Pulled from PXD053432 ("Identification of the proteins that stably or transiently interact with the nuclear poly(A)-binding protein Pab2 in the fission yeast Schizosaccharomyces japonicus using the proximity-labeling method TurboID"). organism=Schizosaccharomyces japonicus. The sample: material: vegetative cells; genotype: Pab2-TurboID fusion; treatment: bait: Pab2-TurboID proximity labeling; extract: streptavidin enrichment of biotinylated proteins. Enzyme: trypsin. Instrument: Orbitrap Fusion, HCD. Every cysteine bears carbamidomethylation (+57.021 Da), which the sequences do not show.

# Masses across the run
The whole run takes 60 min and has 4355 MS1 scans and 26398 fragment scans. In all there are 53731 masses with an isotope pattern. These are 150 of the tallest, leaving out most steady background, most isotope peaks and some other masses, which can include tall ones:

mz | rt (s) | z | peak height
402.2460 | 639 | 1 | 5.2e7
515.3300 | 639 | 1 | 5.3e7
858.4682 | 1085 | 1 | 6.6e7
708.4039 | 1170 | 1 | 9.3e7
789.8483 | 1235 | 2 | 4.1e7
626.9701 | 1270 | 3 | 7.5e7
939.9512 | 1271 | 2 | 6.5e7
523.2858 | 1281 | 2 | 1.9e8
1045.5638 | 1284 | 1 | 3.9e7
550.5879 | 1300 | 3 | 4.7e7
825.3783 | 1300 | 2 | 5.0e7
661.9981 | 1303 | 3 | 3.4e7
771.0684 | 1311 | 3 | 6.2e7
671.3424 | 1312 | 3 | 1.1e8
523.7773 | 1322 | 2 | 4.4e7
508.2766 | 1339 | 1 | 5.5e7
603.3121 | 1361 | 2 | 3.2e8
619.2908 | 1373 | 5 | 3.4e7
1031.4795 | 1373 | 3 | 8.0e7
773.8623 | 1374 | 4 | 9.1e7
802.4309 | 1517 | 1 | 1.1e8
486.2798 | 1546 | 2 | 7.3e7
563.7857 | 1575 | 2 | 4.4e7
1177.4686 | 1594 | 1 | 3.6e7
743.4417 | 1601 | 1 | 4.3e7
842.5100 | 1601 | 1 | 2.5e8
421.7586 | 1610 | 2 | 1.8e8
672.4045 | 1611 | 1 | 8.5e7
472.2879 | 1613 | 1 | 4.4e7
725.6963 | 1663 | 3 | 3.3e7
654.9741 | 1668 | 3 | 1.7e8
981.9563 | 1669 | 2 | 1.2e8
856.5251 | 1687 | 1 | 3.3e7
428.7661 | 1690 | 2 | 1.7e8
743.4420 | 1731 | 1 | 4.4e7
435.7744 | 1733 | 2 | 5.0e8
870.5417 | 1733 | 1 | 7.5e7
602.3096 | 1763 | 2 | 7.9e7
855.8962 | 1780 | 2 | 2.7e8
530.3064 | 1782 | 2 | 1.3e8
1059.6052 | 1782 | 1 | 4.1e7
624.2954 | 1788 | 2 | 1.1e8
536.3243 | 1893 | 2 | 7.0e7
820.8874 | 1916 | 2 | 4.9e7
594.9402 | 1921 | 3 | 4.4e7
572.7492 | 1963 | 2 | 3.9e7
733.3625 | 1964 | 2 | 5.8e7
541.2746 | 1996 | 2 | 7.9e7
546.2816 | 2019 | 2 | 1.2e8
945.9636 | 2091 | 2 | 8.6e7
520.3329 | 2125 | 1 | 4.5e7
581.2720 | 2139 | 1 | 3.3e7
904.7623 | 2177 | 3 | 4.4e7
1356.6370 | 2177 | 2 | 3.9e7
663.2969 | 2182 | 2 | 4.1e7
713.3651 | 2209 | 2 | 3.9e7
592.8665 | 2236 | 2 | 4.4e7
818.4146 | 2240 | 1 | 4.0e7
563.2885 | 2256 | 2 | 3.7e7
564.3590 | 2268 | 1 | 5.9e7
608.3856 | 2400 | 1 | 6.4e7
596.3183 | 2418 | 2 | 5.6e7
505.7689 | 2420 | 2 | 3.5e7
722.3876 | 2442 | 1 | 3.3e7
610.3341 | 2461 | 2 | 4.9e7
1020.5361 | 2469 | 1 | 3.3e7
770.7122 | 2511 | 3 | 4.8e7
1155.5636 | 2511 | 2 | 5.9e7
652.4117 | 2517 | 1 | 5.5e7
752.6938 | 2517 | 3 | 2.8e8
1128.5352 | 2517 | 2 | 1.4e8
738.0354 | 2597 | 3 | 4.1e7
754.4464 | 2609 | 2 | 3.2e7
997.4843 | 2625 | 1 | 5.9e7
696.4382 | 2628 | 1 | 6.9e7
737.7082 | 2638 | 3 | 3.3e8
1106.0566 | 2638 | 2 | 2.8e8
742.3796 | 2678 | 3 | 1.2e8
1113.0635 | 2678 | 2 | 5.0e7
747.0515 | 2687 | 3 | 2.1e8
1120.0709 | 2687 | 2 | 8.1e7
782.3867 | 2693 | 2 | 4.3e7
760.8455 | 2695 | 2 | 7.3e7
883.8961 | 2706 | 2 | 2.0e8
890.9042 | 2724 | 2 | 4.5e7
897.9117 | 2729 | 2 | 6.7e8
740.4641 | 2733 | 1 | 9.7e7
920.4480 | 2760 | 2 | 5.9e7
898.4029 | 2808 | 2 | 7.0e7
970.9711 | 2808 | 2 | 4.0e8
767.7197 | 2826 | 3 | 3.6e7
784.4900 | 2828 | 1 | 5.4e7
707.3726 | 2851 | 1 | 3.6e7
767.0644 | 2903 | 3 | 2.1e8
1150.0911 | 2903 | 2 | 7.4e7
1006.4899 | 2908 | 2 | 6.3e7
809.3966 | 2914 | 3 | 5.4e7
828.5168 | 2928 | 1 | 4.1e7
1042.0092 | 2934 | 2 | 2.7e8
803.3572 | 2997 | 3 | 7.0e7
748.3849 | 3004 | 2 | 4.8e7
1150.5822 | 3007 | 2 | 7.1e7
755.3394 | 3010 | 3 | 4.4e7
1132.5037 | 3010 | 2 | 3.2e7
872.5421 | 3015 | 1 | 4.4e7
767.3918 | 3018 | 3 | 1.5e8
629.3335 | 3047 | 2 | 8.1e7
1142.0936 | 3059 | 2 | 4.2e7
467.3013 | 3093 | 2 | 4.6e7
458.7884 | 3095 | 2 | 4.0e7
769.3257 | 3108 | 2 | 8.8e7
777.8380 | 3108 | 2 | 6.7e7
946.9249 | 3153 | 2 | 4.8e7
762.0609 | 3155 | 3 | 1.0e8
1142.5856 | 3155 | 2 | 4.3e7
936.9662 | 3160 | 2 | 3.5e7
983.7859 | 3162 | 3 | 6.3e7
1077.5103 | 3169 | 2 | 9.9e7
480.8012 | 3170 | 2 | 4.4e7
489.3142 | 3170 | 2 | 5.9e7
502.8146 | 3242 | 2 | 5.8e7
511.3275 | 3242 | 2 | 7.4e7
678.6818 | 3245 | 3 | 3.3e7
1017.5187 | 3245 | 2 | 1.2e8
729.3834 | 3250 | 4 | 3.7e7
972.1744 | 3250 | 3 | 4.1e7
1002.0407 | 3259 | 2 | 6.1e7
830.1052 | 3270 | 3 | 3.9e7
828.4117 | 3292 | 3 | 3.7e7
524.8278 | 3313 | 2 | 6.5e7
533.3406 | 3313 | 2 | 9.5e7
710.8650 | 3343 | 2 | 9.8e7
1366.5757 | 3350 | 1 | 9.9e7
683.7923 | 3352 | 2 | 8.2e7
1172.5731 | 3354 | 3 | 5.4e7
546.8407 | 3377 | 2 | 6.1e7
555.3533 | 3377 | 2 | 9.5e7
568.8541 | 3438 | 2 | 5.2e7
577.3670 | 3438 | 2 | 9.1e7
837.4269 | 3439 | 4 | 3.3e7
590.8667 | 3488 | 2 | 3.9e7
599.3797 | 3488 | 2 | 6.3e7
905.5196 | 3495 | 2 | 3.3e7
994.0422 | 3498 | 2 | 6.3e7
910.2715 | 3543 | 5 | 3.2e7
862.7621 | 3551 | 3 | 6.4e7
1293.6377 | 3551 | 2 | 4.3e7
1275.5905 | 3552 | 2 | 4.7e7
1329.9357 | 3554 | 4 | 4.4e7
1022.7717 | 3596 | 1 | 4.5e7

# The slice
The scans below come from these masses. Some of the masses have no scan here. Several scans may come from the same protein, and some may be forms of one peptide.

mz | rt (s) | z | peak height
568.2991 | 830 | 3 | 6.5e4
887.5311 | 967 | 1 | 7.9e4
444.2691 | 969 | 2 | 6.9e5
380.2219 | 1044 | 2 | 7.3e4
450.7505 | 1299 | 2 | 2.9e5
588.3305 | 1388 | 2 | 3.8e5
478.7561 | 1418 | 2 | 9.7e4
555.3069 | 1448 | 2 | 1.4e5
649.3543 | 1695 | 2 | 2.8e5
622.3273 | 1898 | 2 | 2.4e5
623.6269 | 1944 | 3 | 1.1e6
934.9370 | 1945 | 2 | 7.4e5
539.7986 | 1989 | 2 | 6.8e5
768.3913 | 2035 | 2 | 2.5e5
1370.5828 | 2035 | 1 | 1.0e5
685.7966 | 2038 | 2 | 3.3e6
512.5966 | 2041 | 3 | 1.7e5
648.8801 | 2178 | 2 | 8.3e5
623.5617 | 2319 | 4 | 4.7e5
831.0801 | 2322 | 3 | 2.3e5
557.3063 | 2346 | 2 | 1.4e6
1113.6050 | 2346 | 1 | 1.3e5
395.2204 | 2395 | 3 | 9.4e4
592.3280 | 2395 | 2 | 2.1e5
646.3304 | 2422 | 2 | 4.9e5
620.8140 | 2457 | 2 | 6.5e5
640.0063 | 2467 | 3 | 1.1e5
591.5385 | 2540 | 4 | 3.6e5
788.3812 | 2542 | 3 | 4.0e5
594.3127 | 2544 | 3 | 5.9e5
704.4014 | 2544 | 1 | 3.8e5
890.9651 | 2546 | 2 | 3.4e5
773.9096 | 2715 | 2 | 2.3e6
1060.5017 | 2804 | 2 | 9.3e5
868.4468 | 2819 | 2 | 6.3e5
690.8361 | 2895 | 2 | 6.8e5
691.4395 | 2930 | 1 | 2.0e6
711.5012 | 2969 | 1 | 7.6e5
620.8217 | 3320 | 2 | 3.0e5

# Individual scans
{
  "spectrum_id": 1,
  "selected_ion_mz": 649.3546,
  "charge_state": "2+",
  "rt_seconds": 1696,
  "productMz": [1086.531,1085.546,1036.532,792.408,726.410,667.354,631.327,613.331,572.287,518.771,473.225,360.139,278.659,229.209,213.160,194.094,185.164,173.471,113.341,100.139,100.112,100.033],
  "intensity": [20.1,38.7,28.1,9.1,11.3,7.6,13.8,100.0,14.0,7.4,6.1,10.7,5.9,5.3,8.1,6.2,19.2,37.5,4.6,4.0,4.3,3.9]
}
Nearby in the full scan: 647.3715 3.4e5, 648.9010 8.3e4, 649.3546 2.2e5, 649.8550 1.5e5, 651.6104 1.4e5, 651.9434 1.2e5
Candidates, best first:
  IVTEEIPGPQSK 90%
Source protein: 4-aminobutyrate aminotransferase (uga1, B6K481)
Peak labels: {"613.331": "y6", "726.410": "y7", "1085.546": "y10", "213.160": "b2", "572.287": "b5", "667.354": "b6-H2O", "185.164": "a2", "360.139": "int(TEE)", "473.225": "int(TEEI)"}

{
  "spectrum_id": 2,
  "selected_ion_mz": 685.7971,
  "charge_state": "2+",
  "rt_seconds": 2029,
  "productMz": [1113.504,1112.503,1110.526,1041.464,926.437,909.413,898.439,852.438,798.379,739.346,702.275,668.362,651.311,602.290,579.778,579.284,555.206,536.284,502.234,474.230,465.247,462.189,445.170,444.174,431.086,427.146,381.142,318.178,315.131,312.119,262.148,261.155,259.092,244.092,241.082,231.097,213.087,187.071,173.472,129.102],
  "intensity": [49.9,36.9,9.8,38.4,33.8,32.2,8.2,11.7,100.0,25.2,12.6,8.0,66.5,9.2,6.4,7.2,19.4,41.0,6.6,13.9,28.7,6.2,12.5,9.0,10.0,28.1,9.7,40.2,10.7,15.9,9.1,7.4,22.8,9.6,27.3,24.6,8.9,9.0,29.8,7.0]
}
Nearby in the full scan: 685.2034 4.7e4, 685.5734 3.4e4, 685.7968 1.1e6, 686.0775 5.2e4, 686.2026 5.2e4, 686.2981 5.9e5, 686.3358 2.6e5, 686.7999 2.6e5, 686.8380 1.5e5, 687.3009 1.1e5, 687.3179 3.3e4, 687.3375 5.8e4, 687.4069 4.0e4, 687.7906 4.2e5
Candidates, best first:
  EEADQFDAFGNK 99%
Source protein: Elongation factor 3 (tef3, B6K119)
Peak labels: {"261.155": "y2", "318.178": "y3", "465.247": "y4", "536.284": "y5", "651.311": "y6", "798.379": "y7", "926.437": "y8", "1041.464": "y9", "1112.503": "y10", "259.092": "b2", "129.102": "y1-H2O", "909.413": "y8-NH3", "241.082": "b2-H2O", "312.119": "b3-H2O", "427.146": "b4-H2O", "555.206": "b5-H2O", "702.275": "b6-H2O", "231.097": "a2", "187.071": "int(AD)", "244.092": "int(DQ)", "315.131": "int(ADQ)", "444.174": "int(EADQ)", "1113.504": "y10 iso1"}

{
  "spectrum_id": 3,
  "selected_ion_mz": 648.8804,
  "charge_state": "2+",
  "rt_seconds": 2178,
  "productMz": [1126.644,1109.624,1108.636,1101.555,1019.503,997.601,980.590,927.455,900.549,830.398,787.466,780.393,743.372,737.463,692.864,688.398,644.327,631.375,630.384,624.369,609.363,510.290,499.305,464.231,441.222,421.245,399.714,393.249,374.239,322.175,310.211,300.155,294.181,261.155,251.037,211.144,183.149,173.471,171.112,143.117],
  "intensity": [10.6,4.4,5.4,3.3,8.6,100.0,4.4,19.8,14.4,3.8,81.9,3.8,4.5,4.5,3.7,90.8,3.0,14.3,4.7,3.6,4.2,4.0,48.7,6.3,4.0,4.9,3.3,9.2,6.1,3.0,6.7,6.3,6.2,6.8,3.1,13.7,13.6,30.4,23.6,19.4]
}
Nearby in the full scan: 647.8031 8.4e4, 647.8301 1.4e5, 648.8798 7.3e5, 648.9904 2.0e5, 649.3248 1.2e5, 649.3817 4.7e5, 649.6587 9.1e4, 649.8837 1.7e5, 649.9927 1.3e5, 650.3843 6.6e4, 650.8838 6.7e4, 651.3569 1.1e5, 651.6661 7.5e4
Candidates, best first:
  AVEPIVGGTVLNK 99%
Source protein: MRNP complex (SJAG_00324, B6JVB7)
Peak labels: {"261.155": "y2", "374.239": "y3", "631.375": "y6", "688.398": "y7", "787.466": "y8", "900.549": "y9", "997.601": "y10", "499.305": "y10^2", "1126.644": "y11", "171.112": "b2", "300.155": "b3", "510.290": "b5", "609.363": "b6", "1108.636": "y11-H2O", "1109.624": "y11-NH3", "143.117": "a2", "183.149": "int(PI-CO)", "211.144": "int(PI)", "310.211": "int(PIV)"}

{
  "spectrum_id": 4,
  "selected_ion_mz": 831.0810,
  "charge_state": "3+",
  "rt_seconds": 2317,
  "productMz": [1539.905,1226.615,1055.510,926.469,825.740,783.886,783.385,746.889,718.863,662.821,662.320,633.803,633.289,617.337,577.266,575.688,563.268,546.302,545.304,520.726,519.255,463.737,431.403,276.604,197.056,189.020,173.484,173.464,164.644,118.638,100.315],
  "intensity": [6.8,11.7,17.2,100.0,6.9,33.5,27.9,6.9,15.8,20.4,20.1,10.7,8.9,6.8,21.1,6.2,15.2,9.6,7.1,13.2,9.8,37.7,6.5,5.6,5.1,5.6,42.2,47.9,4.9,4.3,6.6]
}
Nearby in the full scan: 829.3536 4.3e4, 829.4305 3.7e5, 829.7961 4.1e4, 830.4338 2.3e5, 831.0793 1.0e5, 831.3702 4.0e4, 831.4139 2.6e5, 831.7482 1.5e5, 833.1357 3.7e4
Candidates, best first:
  KEIEEHCNLLGLEPELTSHSR 90%
Source protein: Elongation factor 3 (tef3, B6K119)
Peak labels: {"926.469": "y8", "463.737": "y8^2", "1055.510": "y9", "520.726": "b8^2", "577.266": "b9^2", "633.803": "b10^2", "662.320": "b11^2", "718.863": "b12^2", "783.385": "b13^2", "519.255": "y9-H2O^2", "662.821": "b11^2 iso1", "783.886": "b13^2 iso1"}

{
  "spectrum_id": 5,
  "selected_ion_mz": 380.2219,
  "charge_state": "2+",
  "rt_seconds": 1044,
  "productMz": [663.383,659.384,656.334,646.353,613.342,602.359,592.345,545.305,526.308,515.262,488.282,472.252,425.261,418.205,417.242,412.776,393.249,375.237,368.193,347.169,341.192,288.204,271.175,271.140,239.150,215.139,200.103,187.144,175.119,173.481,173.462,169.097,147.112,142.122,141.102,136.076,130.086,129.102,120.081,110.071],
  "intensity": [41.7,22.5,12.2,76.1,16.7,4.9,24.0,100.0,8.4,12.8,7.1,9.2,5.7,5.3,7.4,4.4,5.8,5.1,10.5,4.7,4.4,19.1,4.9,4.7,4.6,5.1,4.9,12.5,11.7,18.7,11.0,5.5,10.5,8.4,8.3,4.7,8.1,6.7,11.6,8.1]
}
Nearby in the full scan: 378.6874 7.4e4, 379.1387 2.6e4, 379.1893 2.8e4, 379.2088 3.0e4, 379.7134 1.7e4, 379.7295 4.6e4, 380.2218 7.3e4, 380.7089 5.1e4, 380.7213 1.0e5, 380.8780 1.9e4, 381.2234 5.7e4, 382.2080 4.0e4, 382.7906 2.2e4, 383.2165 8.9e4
Candidates, best first:
  LTGAELR 99%
Source protein: Elongation factor 3 (tef3, B6K119)
Peak labels: {"175.119": "y1", "288.204": "y2", "417.242": "y3", "488.282": "y4", "545.305": "y5", "646.353": "y6", "215.139": "b2", "271.175": "y2-NH3", "187.144": "a2"}

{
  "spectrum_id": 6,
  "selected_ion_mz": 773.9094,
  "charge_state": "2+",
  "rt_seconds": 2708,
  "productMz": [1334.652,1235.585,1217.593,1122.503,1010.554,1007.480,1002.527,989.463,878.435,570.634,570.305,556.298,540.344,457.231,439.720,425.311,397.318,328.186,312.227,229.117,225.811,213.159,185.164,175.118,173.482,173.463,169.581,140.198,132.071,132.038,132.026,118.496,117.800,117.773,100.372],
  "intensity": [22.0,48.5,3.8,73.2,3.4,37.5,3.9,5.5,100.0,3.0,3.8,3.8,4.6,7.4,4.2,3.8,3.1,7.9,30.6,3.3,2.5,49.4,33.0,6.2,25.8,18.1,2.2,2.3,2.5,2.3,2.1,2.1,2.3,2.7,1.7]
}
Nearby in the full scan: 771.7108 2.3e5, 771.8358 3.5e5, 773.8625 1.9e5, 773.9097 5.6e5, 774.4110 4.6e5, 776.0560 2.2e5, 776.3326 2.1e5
Candidates, best first:
  VIVLDEPTNYLDR 99%
Source protein: Elongation factor 3 (tef3, B6K119)
Peak labels: {"175.118": "y1", "878.435": "y7", "439.720": "y7^2", "1007.480": "y8", "1122.503": "y9", "1235.585": "y10", "1334.652": "y11", "213.159": "b2", "312.227": "b3", "425.311": "b4", "989.463": "y8-H2O", "185.164": "a2", "397.318": "a4", "229.117": "int(LD)", "328.186": "int(VLD)", "457.231": "int(VLDE)"}

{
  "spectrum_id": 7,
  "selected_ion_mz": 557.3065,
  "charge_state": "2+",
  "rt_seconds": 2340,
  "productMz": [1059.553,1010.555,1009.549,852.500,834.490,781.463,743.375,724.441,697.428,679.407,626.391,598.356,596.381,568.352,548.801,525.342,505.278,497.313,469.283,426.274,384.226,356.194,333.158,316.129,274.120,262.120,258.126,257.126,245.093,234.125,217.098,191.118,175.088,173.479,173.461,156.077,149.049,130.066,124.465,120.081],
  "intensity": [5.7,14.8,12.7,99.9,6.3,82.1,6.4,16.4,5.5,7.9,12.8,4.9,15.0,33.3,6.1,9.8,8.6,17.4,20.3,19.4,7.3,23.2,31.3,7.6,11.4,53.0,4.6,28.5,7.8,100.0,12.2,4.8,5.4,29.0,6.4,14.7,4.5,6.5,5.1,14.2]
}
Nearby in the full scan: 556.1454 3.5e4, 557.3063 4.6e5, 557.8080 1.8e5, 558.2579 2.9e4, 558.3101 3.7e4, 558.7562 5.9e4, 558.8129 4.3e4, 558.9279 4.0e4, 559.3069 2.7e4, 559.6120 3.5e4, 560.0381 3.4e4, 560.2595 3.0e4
Candidates, best first:
  NFAGGVVLVTH 99%
Source protein: Elongation factor 3 (tef3, B6K119)
Peak labels: {"156.077": "y1", "257.126": "y2", "356.194": "y3", "469.283": "y4", "568.352": "y5", "724.441": "y7", "781.463": "y8", "852.500": "y9", "262.120": "b2", "333.158": "b3", "834.490": "y9-H2O", "245.093": "b2-NH3", "316.129": "b3-NH3", "234.125": "a2", "548.801": "p-NH3^2", "120.081": "imm. F"}

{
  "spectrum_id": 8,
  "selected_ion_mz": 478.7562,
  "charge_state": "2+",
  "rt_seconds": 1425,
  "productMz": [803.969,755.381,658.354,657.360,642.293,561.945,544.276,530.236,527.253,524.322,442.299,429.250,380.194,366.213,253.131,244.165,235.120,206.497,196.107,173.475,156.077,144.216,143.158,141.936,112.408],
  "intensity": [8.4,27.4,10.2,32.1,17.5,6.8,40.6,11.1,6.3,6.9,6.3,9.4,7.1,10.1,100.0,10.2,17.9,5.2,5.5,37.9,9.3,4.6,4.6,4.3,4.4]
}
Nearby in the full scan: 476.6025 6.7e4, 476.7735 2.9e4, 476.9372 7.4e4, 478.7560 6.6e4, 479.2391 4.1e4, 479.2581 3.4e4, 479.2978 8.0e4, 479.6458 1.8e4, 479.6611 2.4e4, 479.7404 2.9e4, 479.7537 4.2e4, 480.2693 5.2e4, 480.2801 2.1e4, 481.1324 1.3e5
Candidates, best first:
  EGLIDNAPK 85%
Source protein: 4-aminobutyrate aminotransferase (uga1, B6K481)
Peak labels: {"244.165": "y2", "429.250": "y4", "544.276": "y5", "657.360": "y6", "527.253": "y5-NH3"}

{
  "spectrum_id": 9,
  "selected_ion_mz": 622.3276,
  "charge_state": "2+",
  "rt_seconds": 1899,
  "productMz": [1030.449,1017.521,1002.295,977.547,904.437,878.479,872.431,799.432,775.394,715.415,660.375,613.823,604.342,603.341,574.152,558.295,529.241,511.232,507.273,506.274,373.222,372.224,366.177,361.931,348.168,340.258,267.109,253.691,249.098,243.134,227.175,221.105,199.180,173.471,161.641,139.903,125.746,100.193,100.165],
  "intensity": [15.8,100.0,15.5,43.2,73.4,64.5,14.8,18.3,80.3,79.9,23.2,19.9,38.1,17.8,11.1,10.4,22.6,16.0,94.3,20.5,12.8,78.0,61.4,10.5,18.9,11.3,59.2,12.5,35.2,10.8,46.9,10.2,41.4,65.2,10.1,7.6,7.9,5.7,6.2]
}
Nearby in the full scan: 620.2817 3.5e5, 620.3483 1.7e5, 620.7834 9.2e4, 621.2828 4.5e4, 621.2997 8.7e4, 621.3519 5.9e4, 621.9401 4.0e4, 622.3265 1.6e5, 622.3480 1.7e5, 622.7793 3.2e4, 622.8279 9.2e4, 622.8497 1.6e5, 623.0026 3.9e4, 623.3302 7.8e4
Candidates, best first:
  EHVYPFVPAGK 90%
Source protein: Acetolactate synthase (ilv1, B6K5L0)
Peak labels: {"372.224": "y4", "715.415": "y7", "878.479": "y8", "977.547": "y9", "267.109": "b2", "366.177": "b3", "529.241": "b4", "872.431": "b7", "249.098": "b2-H2O", "348.168": "b3-H2O", "511.232": "b4-H2O"}

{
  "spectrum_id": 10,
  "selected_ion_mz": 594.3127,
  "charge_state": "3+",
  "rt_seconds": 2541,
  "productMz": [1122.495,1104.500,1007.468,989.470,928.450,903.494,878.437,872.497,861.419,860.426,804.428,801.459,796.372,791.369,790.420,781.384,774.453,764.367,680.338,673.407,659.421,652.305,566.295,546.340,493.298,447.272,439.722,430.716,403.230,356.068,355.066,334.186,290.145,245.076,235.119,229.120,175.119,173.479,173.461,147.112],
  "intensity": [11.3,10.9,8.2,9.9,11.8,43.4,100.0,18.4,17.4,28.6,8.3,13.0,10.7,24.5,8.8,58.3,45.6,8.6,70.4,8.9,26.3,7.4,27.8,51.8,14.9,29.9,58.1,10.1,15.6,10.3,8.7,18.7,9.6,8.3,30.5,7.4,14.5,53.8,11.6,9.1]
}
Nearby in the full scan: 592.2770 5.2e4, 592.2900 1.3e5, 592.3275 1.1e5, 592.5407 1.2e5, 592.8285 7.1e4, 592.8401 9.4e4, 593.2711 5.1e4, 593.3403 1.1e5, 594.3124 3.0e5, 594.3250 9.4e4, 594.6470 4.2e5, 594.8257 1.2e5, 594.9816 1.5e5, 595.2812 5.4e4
Compared with scan 6, this peptide measures about 234.11 Da heavier. Recurring here: scan 6's y1, y7 and y7^2. Moved by the same mass: that scan's b2 to 447.272 (b4 here), b3 to 546.340 (b5 here), b4 to 659.421 (b6 here).
Candidates, best first:
  PHVIVLDEPTNYLDR 99%
Source protein: Elongation factor 3 (tef3, B6K119)
Peak labels: {"175.119": "y1", "290.145": "y2", "403.230": "y3", "566.295": "y4", "680.338": "y5", "781.384": "y6", "878.437": "y7", "439.722": "y7^2", "235.119": "b2", "334.186": "b3", "447.272": "b4", "546.340": "b5", "659.421": "b6", "774.453": "b7", "903.494": "b8", "860.426": "y7-H2O", "861.419": "y7-NH3", "430.716": "y7-H2O^2", "989.470": "y8-H2O", "1104.500": "y9-H2O", "229.120": "int(LD)", "245.076": "int(DE)"}

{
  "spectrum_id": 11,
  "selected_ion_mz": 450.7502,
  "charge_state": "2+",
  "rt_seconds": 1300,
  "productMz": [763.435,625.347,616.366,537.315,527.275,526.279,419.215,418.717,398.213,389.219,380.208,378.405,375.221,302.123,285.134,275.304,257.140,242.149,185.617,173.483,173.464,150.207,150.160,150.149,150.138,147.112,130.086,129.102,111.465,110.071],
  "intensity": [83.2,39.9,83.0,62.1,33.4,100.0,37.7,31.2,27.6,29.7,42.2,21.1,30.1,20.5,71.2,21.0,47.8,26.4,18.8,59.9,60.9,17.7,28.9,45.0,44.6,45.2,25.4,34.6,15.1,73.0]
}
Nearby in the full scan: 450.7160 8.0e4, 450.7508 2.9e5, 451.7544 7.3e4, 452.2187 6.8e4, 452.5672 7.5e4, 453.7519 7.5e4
Candidates, best first:
  HFLQVEK 99%
Source protein: SNARE Psy1 (psy1, B6K4H5)
Peak labels: {"147.112": "y1", "375.221": "y3", "616.366": "y5", "763.435": "y6", "285.134": "b2", "398.213": "b3", "526.279": "b4", "625.347": "b5", "129.102": "y1-H2O", "130.086": "y1-NH3", "380.208": "b3-H2O", "257.140": "a2", "242.149": "int(LQ)", "389.219": "int(FLQ)", "110.071": "imm. H"}

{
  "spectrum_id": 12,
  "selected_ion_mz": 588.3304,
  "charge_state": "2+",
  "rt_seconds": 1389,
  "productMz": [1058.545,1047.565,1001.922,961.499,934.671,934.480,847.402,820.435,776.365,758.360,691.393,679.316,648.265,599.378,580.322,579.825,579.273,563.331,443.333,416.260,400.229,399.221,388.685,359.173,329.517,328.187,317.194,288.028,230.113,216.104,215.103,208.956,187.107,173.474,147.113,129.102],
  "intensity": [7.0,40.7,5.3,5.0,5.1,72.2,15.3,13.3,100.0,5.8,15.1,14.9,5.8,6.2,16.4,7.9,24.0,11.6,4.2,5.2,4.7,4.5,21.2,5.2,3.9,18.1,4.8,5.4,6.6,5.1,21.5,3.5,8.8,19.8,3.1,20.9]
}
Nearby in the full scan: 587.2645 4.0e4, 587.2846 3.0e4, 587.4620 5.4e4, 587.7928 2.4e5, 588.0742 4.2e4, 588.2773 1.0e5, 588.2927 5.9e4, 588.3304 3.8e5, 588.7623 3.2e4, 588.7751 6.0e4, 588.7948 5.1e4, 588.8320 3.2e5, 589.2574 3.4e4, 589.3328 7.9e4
Candidates, best first:
  KLNEQFVAAR 99%
Source protein: MRNP complex (SJAG_00324, B6JVB7)
Peak labels: {"317.194": "y3", "416.260": "y4", "563.331": "y5", "691.393": "y6", "820.435": "y7", "934.480": "y8", "1047.565": "y9", "579.825": "p-NH3^2"}

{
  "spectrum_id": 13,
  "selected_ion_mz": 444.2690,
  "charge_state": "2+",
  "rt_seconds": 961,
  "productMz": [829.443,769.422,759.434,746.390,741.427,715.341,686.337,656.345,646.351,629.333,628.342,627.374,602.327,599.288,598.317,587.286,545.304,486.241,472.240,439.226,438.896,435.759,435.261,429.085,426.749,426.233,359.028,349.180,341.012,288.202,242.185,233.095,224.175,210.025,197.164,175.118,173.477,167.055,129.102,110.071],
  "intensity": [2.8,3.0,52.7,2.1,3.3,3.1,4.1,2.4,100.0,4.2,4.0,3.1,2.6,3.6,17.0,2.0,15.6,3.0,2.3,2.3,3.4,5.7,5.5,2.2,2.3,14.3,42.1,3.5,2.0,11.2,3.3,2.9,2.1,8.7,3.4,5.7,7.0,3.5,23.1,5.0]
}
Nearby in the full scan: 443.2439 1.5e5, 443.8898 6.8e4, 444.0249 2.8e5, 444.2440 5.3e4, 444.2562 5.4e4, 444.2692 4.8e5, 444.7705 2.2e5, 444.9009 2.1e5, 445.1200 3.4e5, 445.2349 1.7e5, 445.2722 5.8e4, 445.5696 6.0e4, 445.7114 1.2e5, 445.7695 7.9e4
Compared with scan 5, this peptide measures about 128.09 Da heavier. Shared peaks include scan 5's y1, y2, y5 and y6.
Candidates, best first:
  KLTGAELR 99%
Source protein: Elongation factor 3 (tef3, B6K119)
Peak labels: {"175.118": "y1", "288.202": "y2", "545.304": "y5", "646.351": "y6", "759.434": "y7", "242.185": "b2", "628.342": "y6-H2O", "741.427": "y7-H2O", "224.175": "b2-H2O", "435.261": "p-H2O^2", "435.759": "p-NH3^2"}

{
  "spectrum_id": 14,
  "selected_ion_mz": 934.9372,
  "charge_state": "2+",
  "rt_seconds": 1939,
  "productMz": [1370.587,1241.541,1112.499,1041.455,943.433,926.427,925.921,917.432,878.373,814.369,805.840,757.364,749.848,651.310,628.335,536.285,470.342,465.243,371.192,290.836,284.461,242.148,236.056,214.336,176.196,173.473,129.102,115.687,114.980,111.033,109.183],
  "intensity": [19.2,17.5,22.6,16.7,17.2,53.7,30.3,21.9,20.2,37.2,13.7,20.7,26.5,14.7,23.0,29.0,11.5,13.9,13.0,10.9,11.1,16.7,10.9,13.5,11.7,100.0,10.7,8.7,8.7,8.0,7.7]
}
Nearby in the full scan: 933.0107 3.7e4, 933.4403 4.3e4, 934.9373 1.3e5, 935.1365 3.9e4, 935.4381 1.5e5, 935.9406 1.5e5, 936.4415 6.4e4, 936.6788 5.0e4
Relative to scan 2, the neutral mass is about 498.28 Da heavier. Recurring here: scan 2's y4, y5, y6, y8, y9 and y10. Shifted by that mass: that scan's b2 to 757.364 (b6 here).
Candidates, best first:
  IQEKEEADQFDAFGNK 99%
Source protein: Elongation factor 3 (tef3, B6K119)
Peak labels: {"465.243": "y4", "536.285": "y5", "651.310": "y6", "926.427": "y8", "1041.455": "y9", "1112.499": "y10", "1241.541": "y11", "1370.587": "y12", "749.848": "y13^2", "814.369": "y14^2", "242.148": "b2", "371.192": "b3", "628.335": "b5", "757.364": "b6", "943.433": "b8", "129.102": "y1-H2O", "805.840": "y14-NH3^2", "925.921": "p-H2O^2"}

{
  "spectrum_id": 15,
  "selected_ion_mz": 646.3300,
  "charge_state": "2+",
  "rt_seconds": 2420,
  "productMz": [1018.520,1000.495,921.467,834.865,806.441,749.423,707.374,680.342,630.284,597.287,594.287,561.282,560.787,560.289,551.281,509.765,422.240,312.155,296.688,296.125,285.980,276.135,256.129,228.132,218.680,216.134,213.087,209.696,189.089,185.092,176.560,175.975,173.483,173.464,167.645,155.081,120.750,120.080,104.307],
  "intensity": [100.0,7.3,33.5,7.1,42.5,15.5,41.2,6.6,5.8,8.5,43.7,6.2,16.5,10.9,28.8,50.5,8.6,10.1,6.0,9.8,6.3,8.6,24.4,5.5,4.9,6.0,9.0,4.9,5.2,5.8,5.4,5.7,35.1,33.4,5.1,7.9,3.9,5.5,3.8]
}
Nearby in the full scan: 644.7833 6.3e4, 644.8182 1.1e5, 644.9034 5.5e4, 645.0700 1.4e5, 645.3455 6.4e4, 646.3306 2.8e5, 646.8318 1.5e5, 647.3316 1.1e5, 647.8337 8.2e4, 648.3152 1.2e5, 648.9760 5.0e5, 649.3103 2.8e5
Candidates, best first:
  ATTPDVLGDFQK 99%
Source protein: Acetolactate synthase (ilv1, B6K5L0)
Peak labels: {"422.240": "y3", "594.287": "y5", "707.374": "y6", "806.441": "y7", "921.467": "y8", "1018.520": "y9", "509.765": "y9^2", "560.289": "y10^2", "551.281": "y10-H2O^2", "155.081": "b2-H2O", "256.129": "b3-H2O", "185.092": "int(PD-CO)", "213.087": "int(PD)", "276.135": "int(FQ)", "312.155": "int(PDV)", "597.287": "int(PDVLGD)", "120.080": "imm. F"}

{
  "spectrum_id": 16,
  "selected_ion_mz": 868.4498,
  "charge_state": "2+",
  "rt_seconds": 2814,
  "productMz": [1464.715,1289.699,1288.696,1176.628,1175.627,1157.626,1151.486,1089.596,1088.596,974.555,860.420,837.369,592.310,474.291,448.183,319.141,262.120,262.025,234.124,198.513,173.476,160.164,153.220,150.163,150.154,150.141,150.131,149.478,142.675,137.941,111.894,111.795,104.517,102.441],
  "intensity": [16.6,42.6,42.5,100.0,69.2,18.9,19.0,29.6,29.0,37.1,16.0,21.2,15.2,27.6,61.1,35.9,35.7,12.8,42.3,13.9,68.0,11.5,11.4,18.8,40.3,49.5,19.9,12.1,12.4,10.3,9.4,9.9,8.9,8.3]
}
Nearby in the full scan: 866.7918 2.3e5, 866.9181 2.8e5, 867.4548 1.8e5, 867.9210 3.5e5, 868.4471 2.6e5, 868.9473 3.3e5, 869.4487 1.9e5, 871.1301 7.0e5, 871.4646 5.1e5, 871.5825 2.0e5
Candidates, best first:
  NFGEISNTQSAIDVLK 90%
Source protein: MRNP complex (SJAG_00324, B6JVB7)
Peak labels: {"474.291": "y4", "974.555": "y9", "1088.596": "y10", "1175.627": "y11", "1288.696": "y12", "262.120": "b2", "319.141": "b3", "448.183": "b4", "1157.626": "y11-H2O", "234.124": "a2", "1089.596": "y10 iso1", "1176.628": "y11 iso1", "1289.699": "y12 iso1"}

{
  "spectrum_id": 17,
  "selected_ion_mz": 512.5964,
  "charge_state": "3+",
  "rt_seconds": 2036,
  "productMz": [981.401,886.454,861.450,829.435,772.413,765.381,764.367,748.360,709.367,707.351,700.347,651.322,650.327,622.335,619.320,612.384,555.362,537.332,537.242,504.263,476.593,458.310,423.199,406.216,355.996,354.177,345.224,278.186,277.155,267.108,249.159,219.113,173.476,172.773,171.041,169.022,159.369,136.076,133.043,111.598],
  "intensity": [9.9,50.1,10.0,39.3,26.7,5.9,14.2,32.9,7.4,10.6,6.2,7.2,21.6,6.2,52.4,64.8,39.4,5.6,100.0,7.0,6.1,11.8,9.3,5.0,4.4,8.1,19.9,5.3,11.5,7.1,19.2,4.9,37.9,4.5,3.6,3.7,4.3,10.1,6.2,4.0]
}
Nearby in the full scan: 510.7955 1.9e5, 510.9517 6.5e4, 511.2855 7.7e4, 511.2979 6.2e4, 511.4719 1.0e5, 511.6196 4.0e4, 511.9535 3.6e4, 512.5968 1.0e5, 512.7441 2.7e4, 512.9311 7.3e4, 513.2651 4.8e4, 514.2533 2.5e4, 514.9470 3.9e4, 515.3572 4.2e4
Candidates, best first:
  HEGVNIGGCGPIGIR 99%
Source protein: 4-aminobutyrate aminotransferase (uga1, B6K481)
Peak labels: {"345.224": "y3", "458.310": "y4", "555.362": "y5", "278.186": "y5^2", "612.384": "y6", "772.413": "y7", "829.435": "y8", "886.454": "y9", "267.108": "b2", "423.199": "b4", "537.242": "b5", "650.327": "b6", "707.351": "b7", "354.177": "b7^2", "764.367": "b8", "622.335": "a6", "133.043": "imm. C(cam)"}

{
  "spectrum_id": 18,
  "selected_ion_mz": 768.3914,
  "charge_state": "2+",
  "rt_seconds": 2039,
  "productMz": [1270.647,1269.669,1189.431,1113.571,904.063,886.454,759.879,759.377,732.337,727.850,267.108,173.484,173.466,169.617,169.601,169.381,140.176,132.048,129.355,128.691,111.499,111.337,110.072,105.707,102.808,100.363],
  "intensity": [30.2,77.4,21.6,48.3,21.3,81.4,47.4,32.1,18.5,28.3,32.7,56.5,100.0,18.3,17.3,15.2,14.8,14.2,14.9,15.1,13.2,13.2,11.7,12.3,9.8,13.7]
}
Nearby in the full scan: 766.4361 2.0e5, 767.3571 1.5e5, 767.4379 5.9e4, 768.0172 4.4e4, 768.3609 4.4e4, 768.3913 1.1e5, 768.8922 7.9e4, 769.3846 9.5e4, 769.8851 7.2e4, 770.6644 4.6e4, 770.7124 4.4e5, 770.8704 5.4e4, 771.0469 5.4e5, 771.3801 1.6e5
Candidates, best first:
  HEGVNIGGCGPIGIR 60%
Source protein: 4-aminobutyrate aminotransferase (uga1, B6K481), if the peptide is right
Peak labels: {"886.454": "y9", "1113.571": "y11", "1269.669": "y13", "267.108": "b2", "759.377": "p-H2O^2", "759.879": "p-NH3^2", "110.072": "imm. H"}

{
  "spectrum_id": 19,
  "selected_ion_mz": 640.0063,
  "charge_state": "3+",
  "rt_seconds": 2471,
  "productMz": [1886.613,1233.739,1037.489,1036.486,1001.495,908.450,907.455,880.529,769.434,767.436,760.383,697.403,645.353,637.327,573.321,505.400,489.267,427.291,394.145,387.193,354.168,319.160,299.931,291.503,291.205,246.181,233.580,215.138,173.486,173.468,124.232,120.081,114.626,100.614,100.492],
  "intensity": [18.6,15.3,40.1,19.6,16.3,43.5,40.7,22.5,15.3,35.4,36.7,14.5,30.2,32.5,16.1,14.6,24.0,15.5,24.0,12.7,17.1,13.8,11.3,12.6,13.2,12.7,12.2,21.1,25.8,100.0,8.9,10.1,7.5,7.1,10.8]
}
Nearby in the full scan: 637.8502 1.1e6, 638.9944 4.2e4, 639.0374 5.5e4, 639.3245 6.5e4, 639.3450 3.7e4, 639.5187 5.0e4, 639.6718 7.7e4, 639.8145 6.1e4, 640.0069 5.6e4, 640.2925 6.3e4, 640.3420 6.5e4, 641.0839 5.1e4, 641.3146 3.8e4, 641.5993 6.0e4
Candidates, best first:
  VIRPTEAIEGDVTEM[Oxidation]LK picked at isotope +1 90%
Source protein: Acetolactate synthase (ilv1, B6K5L0)
Peak labels: {"637.327": "y5", "319.160": "y5^2", "908.450": "y8", "1037.489": "y9", "767.436": "b7", "880.529": "b8"}

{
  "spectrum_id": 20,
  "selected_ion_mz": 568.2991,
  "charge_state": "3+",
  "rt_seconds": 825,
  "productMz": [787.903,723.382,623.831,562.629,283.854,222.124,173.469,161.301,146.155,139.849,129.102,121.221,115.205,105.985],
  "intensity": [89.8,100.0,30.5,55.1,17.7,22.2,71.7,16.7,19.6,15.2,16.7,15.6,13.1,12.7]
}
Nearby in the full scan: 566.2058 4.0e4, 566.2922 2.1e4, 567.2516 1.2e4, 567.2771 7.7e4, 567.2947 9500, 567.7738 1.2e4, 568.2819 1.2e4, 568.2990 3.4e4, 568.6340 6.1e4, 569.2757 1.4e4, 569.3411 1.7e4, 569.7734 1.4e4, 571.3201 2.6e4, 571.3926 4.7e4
Candidates, best first:
  KEQAASASTSSNLRPR 60%
Source protein: MRNP complex (SJAG_00324, B6JVB7), if the peptide is right
Peak labels: {"623.831": "y12^2", "723.382": "y14^2", "787.903": "y15^2", "562.629": "p-NH3^3"}

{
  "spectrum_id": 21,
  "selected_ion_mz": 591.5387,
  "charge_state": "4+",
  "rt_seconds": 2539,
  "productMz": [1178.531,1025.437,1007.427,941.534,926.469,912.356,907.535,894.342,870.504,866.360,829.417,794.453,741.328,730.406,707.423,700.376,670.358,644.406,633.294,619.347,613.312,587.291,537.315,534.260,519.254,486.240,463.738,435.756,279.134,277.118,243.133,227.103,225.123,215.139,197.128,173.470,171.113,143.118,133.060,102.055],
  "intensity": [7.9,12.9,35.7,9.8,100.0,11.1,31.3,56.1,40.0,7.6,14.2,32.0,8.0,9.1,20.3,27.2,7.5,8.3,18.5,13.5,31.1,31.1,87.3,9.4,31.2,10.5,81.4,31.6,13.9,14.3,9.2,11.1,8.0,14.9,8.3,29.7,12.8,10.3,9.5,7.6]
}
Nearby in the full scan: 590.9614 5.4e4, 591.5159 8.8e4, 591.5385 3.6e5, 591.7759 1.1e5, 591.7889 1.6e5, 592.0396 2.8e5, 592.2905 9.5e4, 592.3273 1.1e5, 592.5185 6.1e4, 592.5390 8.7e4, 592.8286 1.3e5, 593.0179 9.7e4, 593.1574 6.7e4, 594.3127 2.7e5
Candidates, best first:
  EIEEHCNLLGLEPELTSHSR 90%
Source protein: Elongation factor 3 (tef3, B6K119)
Peak labels: {"486.240": "y4", "587.291": "y5", "700.376": "y6", "829.417": "y7", "926.469": "y8", "463.738": "y8^2", "613.312": "y11^2", "243.133": "b2", "912.356": "b7", "1025.437": "b8", "519.254": "y9-H2O^2", "225.123": "b2-H2O", "894.342": "b7-H2O", "1007.427": "b8-H2O", "102.055": "a1", "215.139": "a2", "143.118": "int(LG-CO)", "171.113": "int(LG)", "227.103": "int(EP)"}

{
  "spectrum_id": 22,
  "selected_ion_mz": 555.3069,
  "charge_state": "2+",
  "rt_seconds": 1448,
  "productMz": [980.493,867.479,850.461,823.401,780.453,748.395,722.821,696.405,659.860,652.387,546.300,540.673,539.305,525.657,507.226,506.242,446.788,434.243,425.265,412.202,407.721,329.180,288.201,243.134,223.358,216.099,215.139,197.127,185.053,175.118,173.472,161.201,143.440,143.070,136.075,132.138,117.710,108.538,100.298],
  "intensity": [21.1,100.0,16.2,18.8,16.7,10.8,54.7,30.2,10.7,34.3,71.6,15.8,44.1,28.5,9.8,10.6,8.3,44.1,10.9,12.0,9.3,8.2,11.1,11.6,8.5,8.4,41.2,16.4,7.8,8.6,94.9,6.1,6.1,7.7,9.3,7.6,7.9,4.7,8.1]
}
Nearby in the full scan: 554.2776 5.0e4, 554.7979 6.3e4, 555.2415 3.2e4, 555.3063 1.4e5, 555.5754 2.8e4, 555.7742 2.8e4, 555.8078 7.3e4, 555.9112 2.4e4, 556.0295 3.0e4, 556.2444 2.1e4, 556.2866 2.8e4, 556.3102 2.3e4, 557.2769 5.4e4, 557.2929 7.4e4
Candidates, best first:
  EISQLNHLR 99%
Source protein: MRNP complex (SJAG_00324, B6JVB7)
Peak labels: {"175.118": "y1", "288.201": "y2", "425.265": "y3", "539.305": "y4", "652.387": "y5", "780.453": "y6", "867.479": "y7", "434.243": "y7^2", "243.134": "b2", "850.461": "y7-NH3", "215.139": "a2", "546.300": "p-H2O^2", "216.099": "int(SQ)", "329.180": "int(ISQ)"}

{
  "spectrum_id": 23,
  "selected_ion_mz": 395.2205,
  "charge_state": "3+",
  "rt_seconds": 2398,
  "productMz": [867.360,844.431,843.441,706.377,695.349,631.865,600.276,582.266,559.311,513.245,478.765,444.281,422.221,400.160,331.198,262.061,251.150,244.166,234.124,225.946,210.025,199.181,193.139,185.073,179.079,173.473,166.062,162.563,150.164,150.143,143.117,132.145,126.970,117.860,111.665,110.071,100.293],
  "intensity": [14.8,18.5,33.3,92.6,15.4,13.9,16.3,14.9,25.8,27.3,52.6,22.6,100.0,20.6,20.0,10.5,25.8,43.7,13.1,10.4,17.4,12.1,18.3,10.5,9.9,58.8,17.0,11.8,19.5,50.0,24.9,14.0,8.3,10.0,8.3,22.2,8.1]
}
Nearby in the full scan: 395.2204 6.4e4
Candidates, best first:
  GGIIHFDISPK 99%
Source protein: Acetolactate synthase (ilv1, B6K5L0)
Peak labels: {"244.166": "y2", "331.198": "y3", "444.281": "y4", "559.311": "y5", "706.377": "y6", "843.441": "y7", "422.221": "y7^2", "478.765": "y8^2", "251.150": "int(IH)", "400.160": "int(HFD)", "513.245": "int(IHFD)", "110.071": "imm. H"}

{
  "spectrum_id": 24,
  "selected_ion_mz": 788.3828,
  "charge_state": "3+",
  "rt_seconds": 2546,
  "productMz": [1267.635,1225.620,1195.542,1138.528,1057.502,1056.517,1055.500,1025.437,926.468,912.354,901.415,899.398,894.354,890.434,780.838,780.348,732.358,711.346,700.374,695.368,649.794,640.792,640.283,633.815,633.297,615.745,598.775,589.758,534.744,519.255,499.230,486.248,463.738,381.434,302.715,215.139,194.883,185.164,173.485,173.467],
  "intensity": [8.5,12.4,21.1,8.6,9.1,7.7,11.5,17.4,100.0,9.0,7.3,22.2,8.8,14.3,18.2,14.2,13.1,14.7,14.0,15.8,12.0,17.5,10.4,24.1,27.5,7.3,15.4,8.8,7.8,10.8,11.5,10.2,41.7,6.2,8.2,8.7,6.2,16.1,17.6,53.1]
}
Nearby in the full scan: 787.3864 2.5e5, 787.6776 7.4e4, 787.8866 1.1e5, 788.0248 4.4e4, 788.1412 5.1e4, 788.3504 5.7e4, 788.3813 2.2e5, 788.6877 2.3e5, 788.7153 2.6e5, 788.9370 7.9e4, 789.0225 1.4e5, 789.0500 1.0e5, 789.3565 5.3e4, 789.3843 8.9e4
Same neutral mass as scan 21, at another charge and at about the same time. Shared peaks include scan 21's b7, b8, y4, y6, y8 and y8^2.
Candidates, best first:
  EIEEHCNLLGLEPELTSHSR 90%
Source protein: Elongation factor 3 (tef3, B6K119)
Peak labels: {"486.248": "y4", "700.374": "y6", "926.468": "y8", "463.738": "y8^2", "1055.500": "y9", "1225.620": "y11", "912.354": "b7", "1025.437": "b8", "1138.528": "b9", "1195.542": "b10", "519.255": "y9-H2O^2", "589.758": "b10-NH3^2", "215.139": "a2"}

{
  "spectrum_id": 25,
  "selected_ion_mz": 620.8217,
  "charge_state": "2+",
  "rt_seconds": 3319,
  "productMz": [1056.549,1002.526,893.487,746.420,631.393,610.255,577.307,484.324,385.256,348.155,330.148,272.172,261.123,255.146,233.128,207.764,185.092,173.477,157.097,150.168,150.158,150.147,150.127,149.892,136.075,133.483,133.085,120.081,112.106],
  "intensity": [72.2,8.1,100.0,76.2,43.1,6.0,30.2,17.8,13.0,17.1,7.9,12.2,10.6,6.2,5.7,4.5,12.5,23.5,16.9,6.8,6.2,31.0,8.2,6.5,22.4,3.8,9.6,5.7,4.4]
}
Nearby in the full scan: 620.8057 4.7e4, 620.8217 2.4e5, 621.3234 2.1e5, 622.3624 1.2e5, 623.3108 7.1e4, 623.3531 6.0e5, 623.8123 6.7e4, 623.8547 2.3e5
Candidates, best first:
  SPYFDFVLPR 99%
Source protein: Acetolactate synthase (ilv1, B6K5L0)
Peak labels: {"272.172": "y2", "385.256": "y3", "484.324": "y4", "631.393": "y5", "746.420": "y6", "893.487": "y7", "1056.549": "y8", "577.307": "y9^2", "185.092": "b2", "348.155": "b3", "610.255": "b5", "255.146": "y2-NH3", "330.148": "b3-H2O", "157.097": "a2", "233.128": "int(PY-CO)", "261.123": "int(PY)", "120.081": "imm. F", "136.075": "imm. Y"}

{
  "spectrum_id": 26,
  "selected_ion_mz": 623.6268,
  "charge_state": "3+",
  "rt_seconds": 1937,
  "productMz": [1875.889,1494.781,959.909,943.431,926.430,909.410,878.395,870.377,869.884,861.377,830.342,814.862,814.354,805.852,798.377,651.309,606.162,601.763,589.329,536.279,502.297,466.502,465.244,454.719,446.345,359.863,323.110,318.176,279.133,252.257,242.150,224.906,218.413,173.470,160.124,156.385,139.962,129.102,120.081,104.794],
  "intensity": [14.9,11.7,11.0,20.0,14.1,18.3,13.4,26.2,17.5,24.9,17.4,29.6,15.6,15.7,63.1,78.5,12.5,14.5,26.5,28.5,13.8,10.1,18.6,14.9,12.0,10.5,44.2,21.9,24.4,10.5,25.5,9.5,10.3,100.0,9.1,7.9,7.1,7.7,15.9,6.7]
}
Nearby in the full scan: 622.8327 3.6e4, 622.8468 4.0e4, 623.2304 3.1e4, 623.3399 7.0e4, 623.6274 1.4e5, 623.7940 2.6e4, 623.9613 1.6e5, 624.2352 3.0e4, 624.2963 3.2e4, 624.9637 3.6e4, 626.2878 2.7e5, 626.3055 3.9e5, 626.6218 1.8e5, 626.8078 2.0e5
Same neutral mass as scan 14, in a different charge state and at about the same time. The peaks in common include that scan's b2, b8, y4, y5, y6, y8 and y14^2.
Candidates, best first:
  IQEKEEADQFDAFGNK 99%
Source protein: Elongation factor 3 (tef3, B6K119)
Peak labels: {"318.176": "y3", "465.244": "y4", "536.279": "y5", "651.309": "y6", "798.377": "y7", "926.430": "y8", "814.354": "y14^2", "878.395": "y15^2", "242.150": "b2", "943.431": "b8", "129.102": "y1-H2O", "909.410": "y8-NH3", "454.719": "y8-H2O^2", "805.852": "y14-NH3^2", "869.884": "y15-NH3^2", "120.081": "imm. F", "814.862": "y14^2 iso1"}

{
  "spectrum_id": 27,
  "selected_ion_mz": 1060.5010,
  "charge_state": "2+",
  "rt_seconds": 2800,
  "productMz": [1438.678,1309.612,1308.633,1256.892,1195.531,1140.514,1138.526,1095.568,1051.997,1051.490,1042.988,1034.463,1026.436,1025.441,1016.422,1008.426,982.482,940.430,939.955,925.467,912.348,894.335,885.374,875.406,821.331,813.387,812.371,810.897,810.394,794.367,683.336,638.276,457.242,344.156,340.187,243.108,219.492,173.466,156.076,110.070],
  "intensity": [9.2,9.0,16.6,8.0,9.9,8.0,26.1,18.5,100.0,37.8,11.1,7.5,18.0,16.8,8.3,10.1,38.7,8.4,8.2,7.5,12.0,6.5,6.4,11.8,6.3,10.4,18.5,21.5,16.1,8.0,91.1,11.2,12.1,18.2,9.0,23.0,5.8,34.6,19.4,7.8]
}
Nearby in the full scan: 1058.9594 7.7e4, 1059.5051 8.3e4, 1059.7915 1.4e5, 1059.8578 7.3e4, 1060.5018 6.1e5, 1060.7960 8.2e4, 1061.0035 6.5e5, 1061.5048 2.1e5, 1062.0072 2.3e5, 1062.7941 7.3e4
Relative to scan 21, the neutral mass is about 243.14 Da lighter. The peaks in common include that scan's b7 and b8. Shifted by that mass: that scan's y4 to 243.108 (y2 here), y5 to 344.156 (y3 here), y6 to 457.242 (y4 here), y8 to 683.336 (y6 here).
Candidates, best first:
  EIEEHCNLLGLEPELTSH 99%
Source protein: Elongation factor 3 (tef3, B6K119)
Peak labels: {"156.076": "y1", "243.108": "y2", "344.156": "y3", "457.242": "y4", "683.336": "y6", "812.371": "y7", "925.467": "y8", "982.482": "y9", "1095.568": "y10", "810.394": "y14^2", "638.276": "b5", "912.348": "b7", "1025.441": "b8", "1138.526": "b9", "1195.531": "b10", "1308.633": "b11", "794.367": "y7-H2O", "894.335": "b7-H2O", "1051.490": "p-H2O^2", "1051.997": "p-NH3^2", "340.187": "int(LEP)", "110.070": "imm. H", "810.897": "y14^2 iso1", "1026.436": "b8 iso1"}

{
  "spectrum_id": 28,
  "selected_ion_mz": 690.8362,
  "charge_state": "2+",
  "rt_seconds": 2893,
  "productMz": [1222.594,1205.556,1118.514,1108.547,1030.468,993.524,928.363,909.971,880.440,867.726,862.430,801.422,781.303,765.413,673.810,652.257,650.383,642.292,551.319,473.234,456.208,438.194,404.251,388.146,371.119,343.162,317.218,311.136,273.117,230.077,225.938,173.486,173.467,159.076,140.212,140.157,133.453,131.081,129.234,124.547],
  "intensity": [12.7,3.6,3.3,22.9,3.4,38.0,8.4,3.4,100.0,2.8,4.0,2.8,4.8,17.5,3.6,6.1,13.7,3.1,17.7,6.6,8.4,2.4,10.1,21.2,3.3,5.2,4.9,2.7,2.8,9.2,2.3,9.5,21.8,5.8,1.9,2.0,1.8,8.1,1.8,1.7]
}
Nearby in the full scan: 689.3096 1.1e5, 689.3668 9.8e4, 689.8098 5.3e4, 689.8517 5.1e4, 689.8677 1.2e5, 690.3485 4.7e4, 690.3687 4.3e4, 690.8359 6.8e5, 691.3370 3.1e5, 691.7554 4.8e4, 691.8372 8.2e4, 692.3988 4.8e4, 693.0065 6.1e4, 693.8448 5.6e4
Candidates, best first:
  SANDIDDVFSGLK 99%
Source protein: MRNP complex (SJAG_00324, B6JVB7)
Peak labels: {"317.218": "y3", "404.251": "y4", "551.319": "y5", "650.383": "y6", "765.413": "y7", "880.440": "y8", "993.524": "y9", "1108.547": "y10", "1222.594": "y11", "159.076": "b2", "273.117": "b3", "388.146": "b4", "862.430": "y8-H2O", "1205.556": "y11-NH3", "371.119": "b4-NH3", "131.081": "a2", "230.077": "int(ND)", "343.162": "int(NDI)"}

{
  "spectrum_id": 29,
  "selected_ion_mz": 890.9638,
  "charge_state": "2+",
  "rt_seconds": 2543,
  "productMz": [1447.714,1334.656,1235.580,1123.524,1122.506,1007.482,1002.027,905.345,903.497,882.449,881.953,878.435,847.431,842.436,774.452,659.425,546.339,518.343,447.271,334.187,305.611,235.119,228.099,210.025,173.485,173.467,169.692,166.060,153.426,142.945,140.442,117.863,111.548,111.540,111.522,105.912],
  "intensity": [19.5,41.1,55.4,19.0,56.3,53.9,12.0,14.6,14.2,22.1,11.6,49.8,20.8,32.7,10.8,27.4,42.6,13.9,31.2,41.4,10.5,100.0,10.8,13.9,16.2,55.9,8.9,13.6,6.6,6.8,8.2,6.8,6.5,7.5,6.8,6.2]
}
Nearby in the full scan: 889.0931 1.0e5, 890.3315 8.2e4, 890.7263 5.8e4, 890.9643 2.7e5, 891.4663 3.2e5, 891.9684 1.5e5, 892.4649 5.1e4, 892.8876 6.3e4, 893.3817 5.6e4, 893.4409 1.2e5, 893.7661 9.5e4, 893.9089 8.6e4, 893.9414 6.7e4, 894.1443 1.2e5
The same neutral mass as scan 10, in a different charge state and at about the same time. Recurring here: scan 10's b2, b3, b4, b5, b6, b7, b8 and y7.
Candidates, best first:
  PHVIVLDEPTNYLDR 99%
Source protein: Elongation factor 3 (tef3, B6K119)
Peak labels: {"878.435": "y7", "1007.482": "y8", "1122.506": "y9", "1235.580": "y10", "1334.656": "y11", "842.436": "y14^2", "235.119": "b2", "334.187": "b3", "447.271": "b4", "546.339": "b5", "659.425": "b6", "774.452": "b7", "903.497": "b8", "518.343": "a5", "881.953": "p-H2O^2", "882.449": "p-NH3^2"}

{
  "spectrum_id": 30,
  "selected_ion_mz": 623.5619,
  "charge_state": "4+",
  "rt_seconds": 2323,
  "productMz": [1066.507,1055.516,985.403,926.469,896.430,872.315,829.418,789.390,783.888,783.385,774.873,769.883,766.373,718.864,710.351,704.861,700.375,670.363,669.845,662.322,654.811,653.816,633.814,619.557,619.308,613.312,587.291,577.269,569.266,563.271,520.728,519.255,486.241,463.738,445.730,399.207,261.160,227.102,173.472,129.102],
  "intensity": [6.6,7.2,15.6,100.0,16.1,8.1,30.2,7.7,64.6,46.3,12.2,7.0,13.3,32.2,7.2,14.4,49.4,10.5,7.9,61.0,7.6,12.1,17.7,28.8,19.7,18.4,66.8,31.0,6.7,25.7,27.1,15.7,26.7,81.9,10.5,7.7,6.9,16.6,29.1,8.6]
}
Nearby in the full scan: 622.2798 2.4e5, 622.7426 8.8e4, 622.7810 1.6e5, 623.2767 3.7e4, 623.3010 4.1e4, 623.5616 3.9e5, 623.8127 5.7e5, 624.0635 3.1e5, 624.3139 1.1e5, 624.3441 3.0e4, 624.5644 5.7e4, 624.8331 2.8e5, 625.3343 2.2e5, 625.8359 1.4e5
Same neutral mass as scan 4, at another charge and at about the same time. Shared peaks include scan 4's b9^2, b10^2, b11^2, b12^2, b13^2, y8, y8^2 and y9.
Candidates, best first:
  KEIEEHCNLLGLEPELTSHSR 99%
Source protein: Elongation factor 3 (tef3, B6K119)
Peak labels: {"399.207": "y3", "486.241": "y4", "587.291": "y5", "700.375": "y6", "829.418": "y7", "926.469": "y8", "463.738": "y8^2", "1055.516": "y9", "613.312": "y11^2", "766.373": "b6", "520.728": "b8^2", "577.269": "b9^2", "633.814": "b10^2", "662.322": "b11^2", "718.864": "b12^2", "783.385": "b13^2", "896.430": "b15^2", "519.255": "y9-H2O^2", "710.351": "b12-NH3^2", "774.873": "b13-NH3^2", "619.308": "p-NH3^4", "227.102": "int(EP)", "619.557": "p-NH3^4 iso1", "783.888": "b13^2 iso1"}

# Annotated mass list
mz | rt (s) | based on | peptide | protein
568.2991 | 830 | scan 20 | KEQAASASTSSNLRPR (uncertain) | MRNP complex (B6JVB7), if the peptide is right
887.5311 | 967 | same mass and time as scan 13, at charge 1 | KLTGAELR | tef3
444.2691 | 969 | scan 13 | KLTGAELR | tef3
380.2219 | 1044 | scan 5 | LTGAELR | tef3
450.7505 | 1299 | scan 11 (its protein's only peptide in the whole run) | HFLQVEK | psy1 (rests on one peptide)
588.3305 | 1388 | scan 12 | KLNEQFVAAR | MRNP complex (B6JVB7)
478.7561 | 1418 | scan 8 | EGLIDNAPK | uga1
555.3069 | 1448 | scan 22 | EISQLNHLR | MRNP complex (B6JVB7)
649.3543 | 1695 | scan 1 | IVTEEIPGPQSK | uga1
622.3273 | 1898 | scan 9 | EHVYPFVPAGK | ilv1
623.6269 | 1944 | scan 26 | IQEKEEADQFDAFGNK | tef3
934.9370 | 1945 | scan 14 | IQEKEEADQFDAFGNK | tef3
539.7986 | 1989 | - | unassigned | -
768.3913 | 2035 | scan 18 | HEGVNIGGCGPIGIR (uncertain) | uga1, if the peptide is right
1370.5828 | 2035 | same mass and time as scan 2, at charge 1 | EEADQFDAFGNK | tef3
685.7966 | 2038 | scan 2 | EEADQFDAFGNK | tef3
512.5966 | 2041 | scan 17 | HEGVNIGGCGPIGIR | uga1
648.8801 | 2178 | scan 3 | AVEPIVGGTVLNK | MRNP complex (B6JVB7)
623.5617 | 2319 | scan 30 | KEIEEHCNLLGLEPELTSHSR | tef3
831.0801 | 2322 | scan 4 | KEIEEHCNLLGLEPELTSHSR | tef3
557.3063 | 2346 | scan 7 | NFAGGVVLVTH | tef3
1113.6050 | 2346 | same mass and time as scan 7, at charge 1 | NFAGGVVLVTH | tef3
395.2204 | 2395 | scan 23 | GGIIHFDISPK | ilv1
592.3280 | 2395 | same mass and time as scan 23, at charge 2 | GGIIHFDISPK | ilv1
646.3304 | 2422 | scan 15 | ATTPDVLGDFQK | ilv1
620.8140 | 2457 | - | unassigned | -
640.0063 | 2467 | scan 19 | VIRPTEAIEGDVTEM[Oxidation]LK picked at isotope +1 | ilv1
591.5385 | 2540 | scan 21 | EIEEHCNLLGLEPELTSHSR | tef3
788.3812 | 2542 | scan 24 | EIEEHCNLLGLEPELTSHSR | tef3
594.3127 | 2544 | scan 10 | PHVIVLDEPTNYLDR | tef3
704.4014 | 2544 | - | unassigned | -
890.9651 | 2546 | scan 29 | PHVIVLDEPTNYLDR | tef3
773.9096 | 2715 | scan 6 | VIVLDEPTNYLDR | tef3
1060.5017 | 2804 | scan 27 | EIEEHCNLLGLEPELTSH | tef3
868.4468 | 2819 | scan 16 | NFGEISNTQSAIDVLK | MRNP complex (B6JVB7)
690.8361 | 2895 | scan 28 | SANDIDDVFSGLK | MRNP complex (B6JVB7)
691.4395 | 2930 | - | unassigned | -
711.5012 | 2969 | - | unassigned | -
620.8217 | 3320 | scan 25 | SPYFDFVLPR | ilv1

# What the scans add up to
- Scans 1, 8 and 17: 3 peptides of 4-aminobutyrate aminotransferase (uga1, B6K481). These scans cover residues 16-27, 116-124 and 430-444 of its 469 residues. Scan 18 may belong here too.
- Scans 2, 4, 5, 6, 7, 10, 13, 14, 21, 24, 26, 27, 29 and 30: 10 peptides of Elongation factor 3 (tef3, B6K119). These scans cover residues 881-901, 923-937, 949-959, 996-1011 and 1020-1027 of its 1048 residues.
- Scans 3, 12, 16, 22 and 28: 5 peptides of MRNP complex (SJAG_00324, B6JVB7). These scans cover residues 136-144, 146-161, 178-187 and 325-350 of its 472 residues. Scan 20 may belong here too.
- Scans 9, 15, 19, 23 and 25: 5 peptides of Acetolactate synthase (ilv1, B6K5L0). These scans cover residues 63-74, 124-133, 398-408, 413-429 and 648-658 of its 670 residues.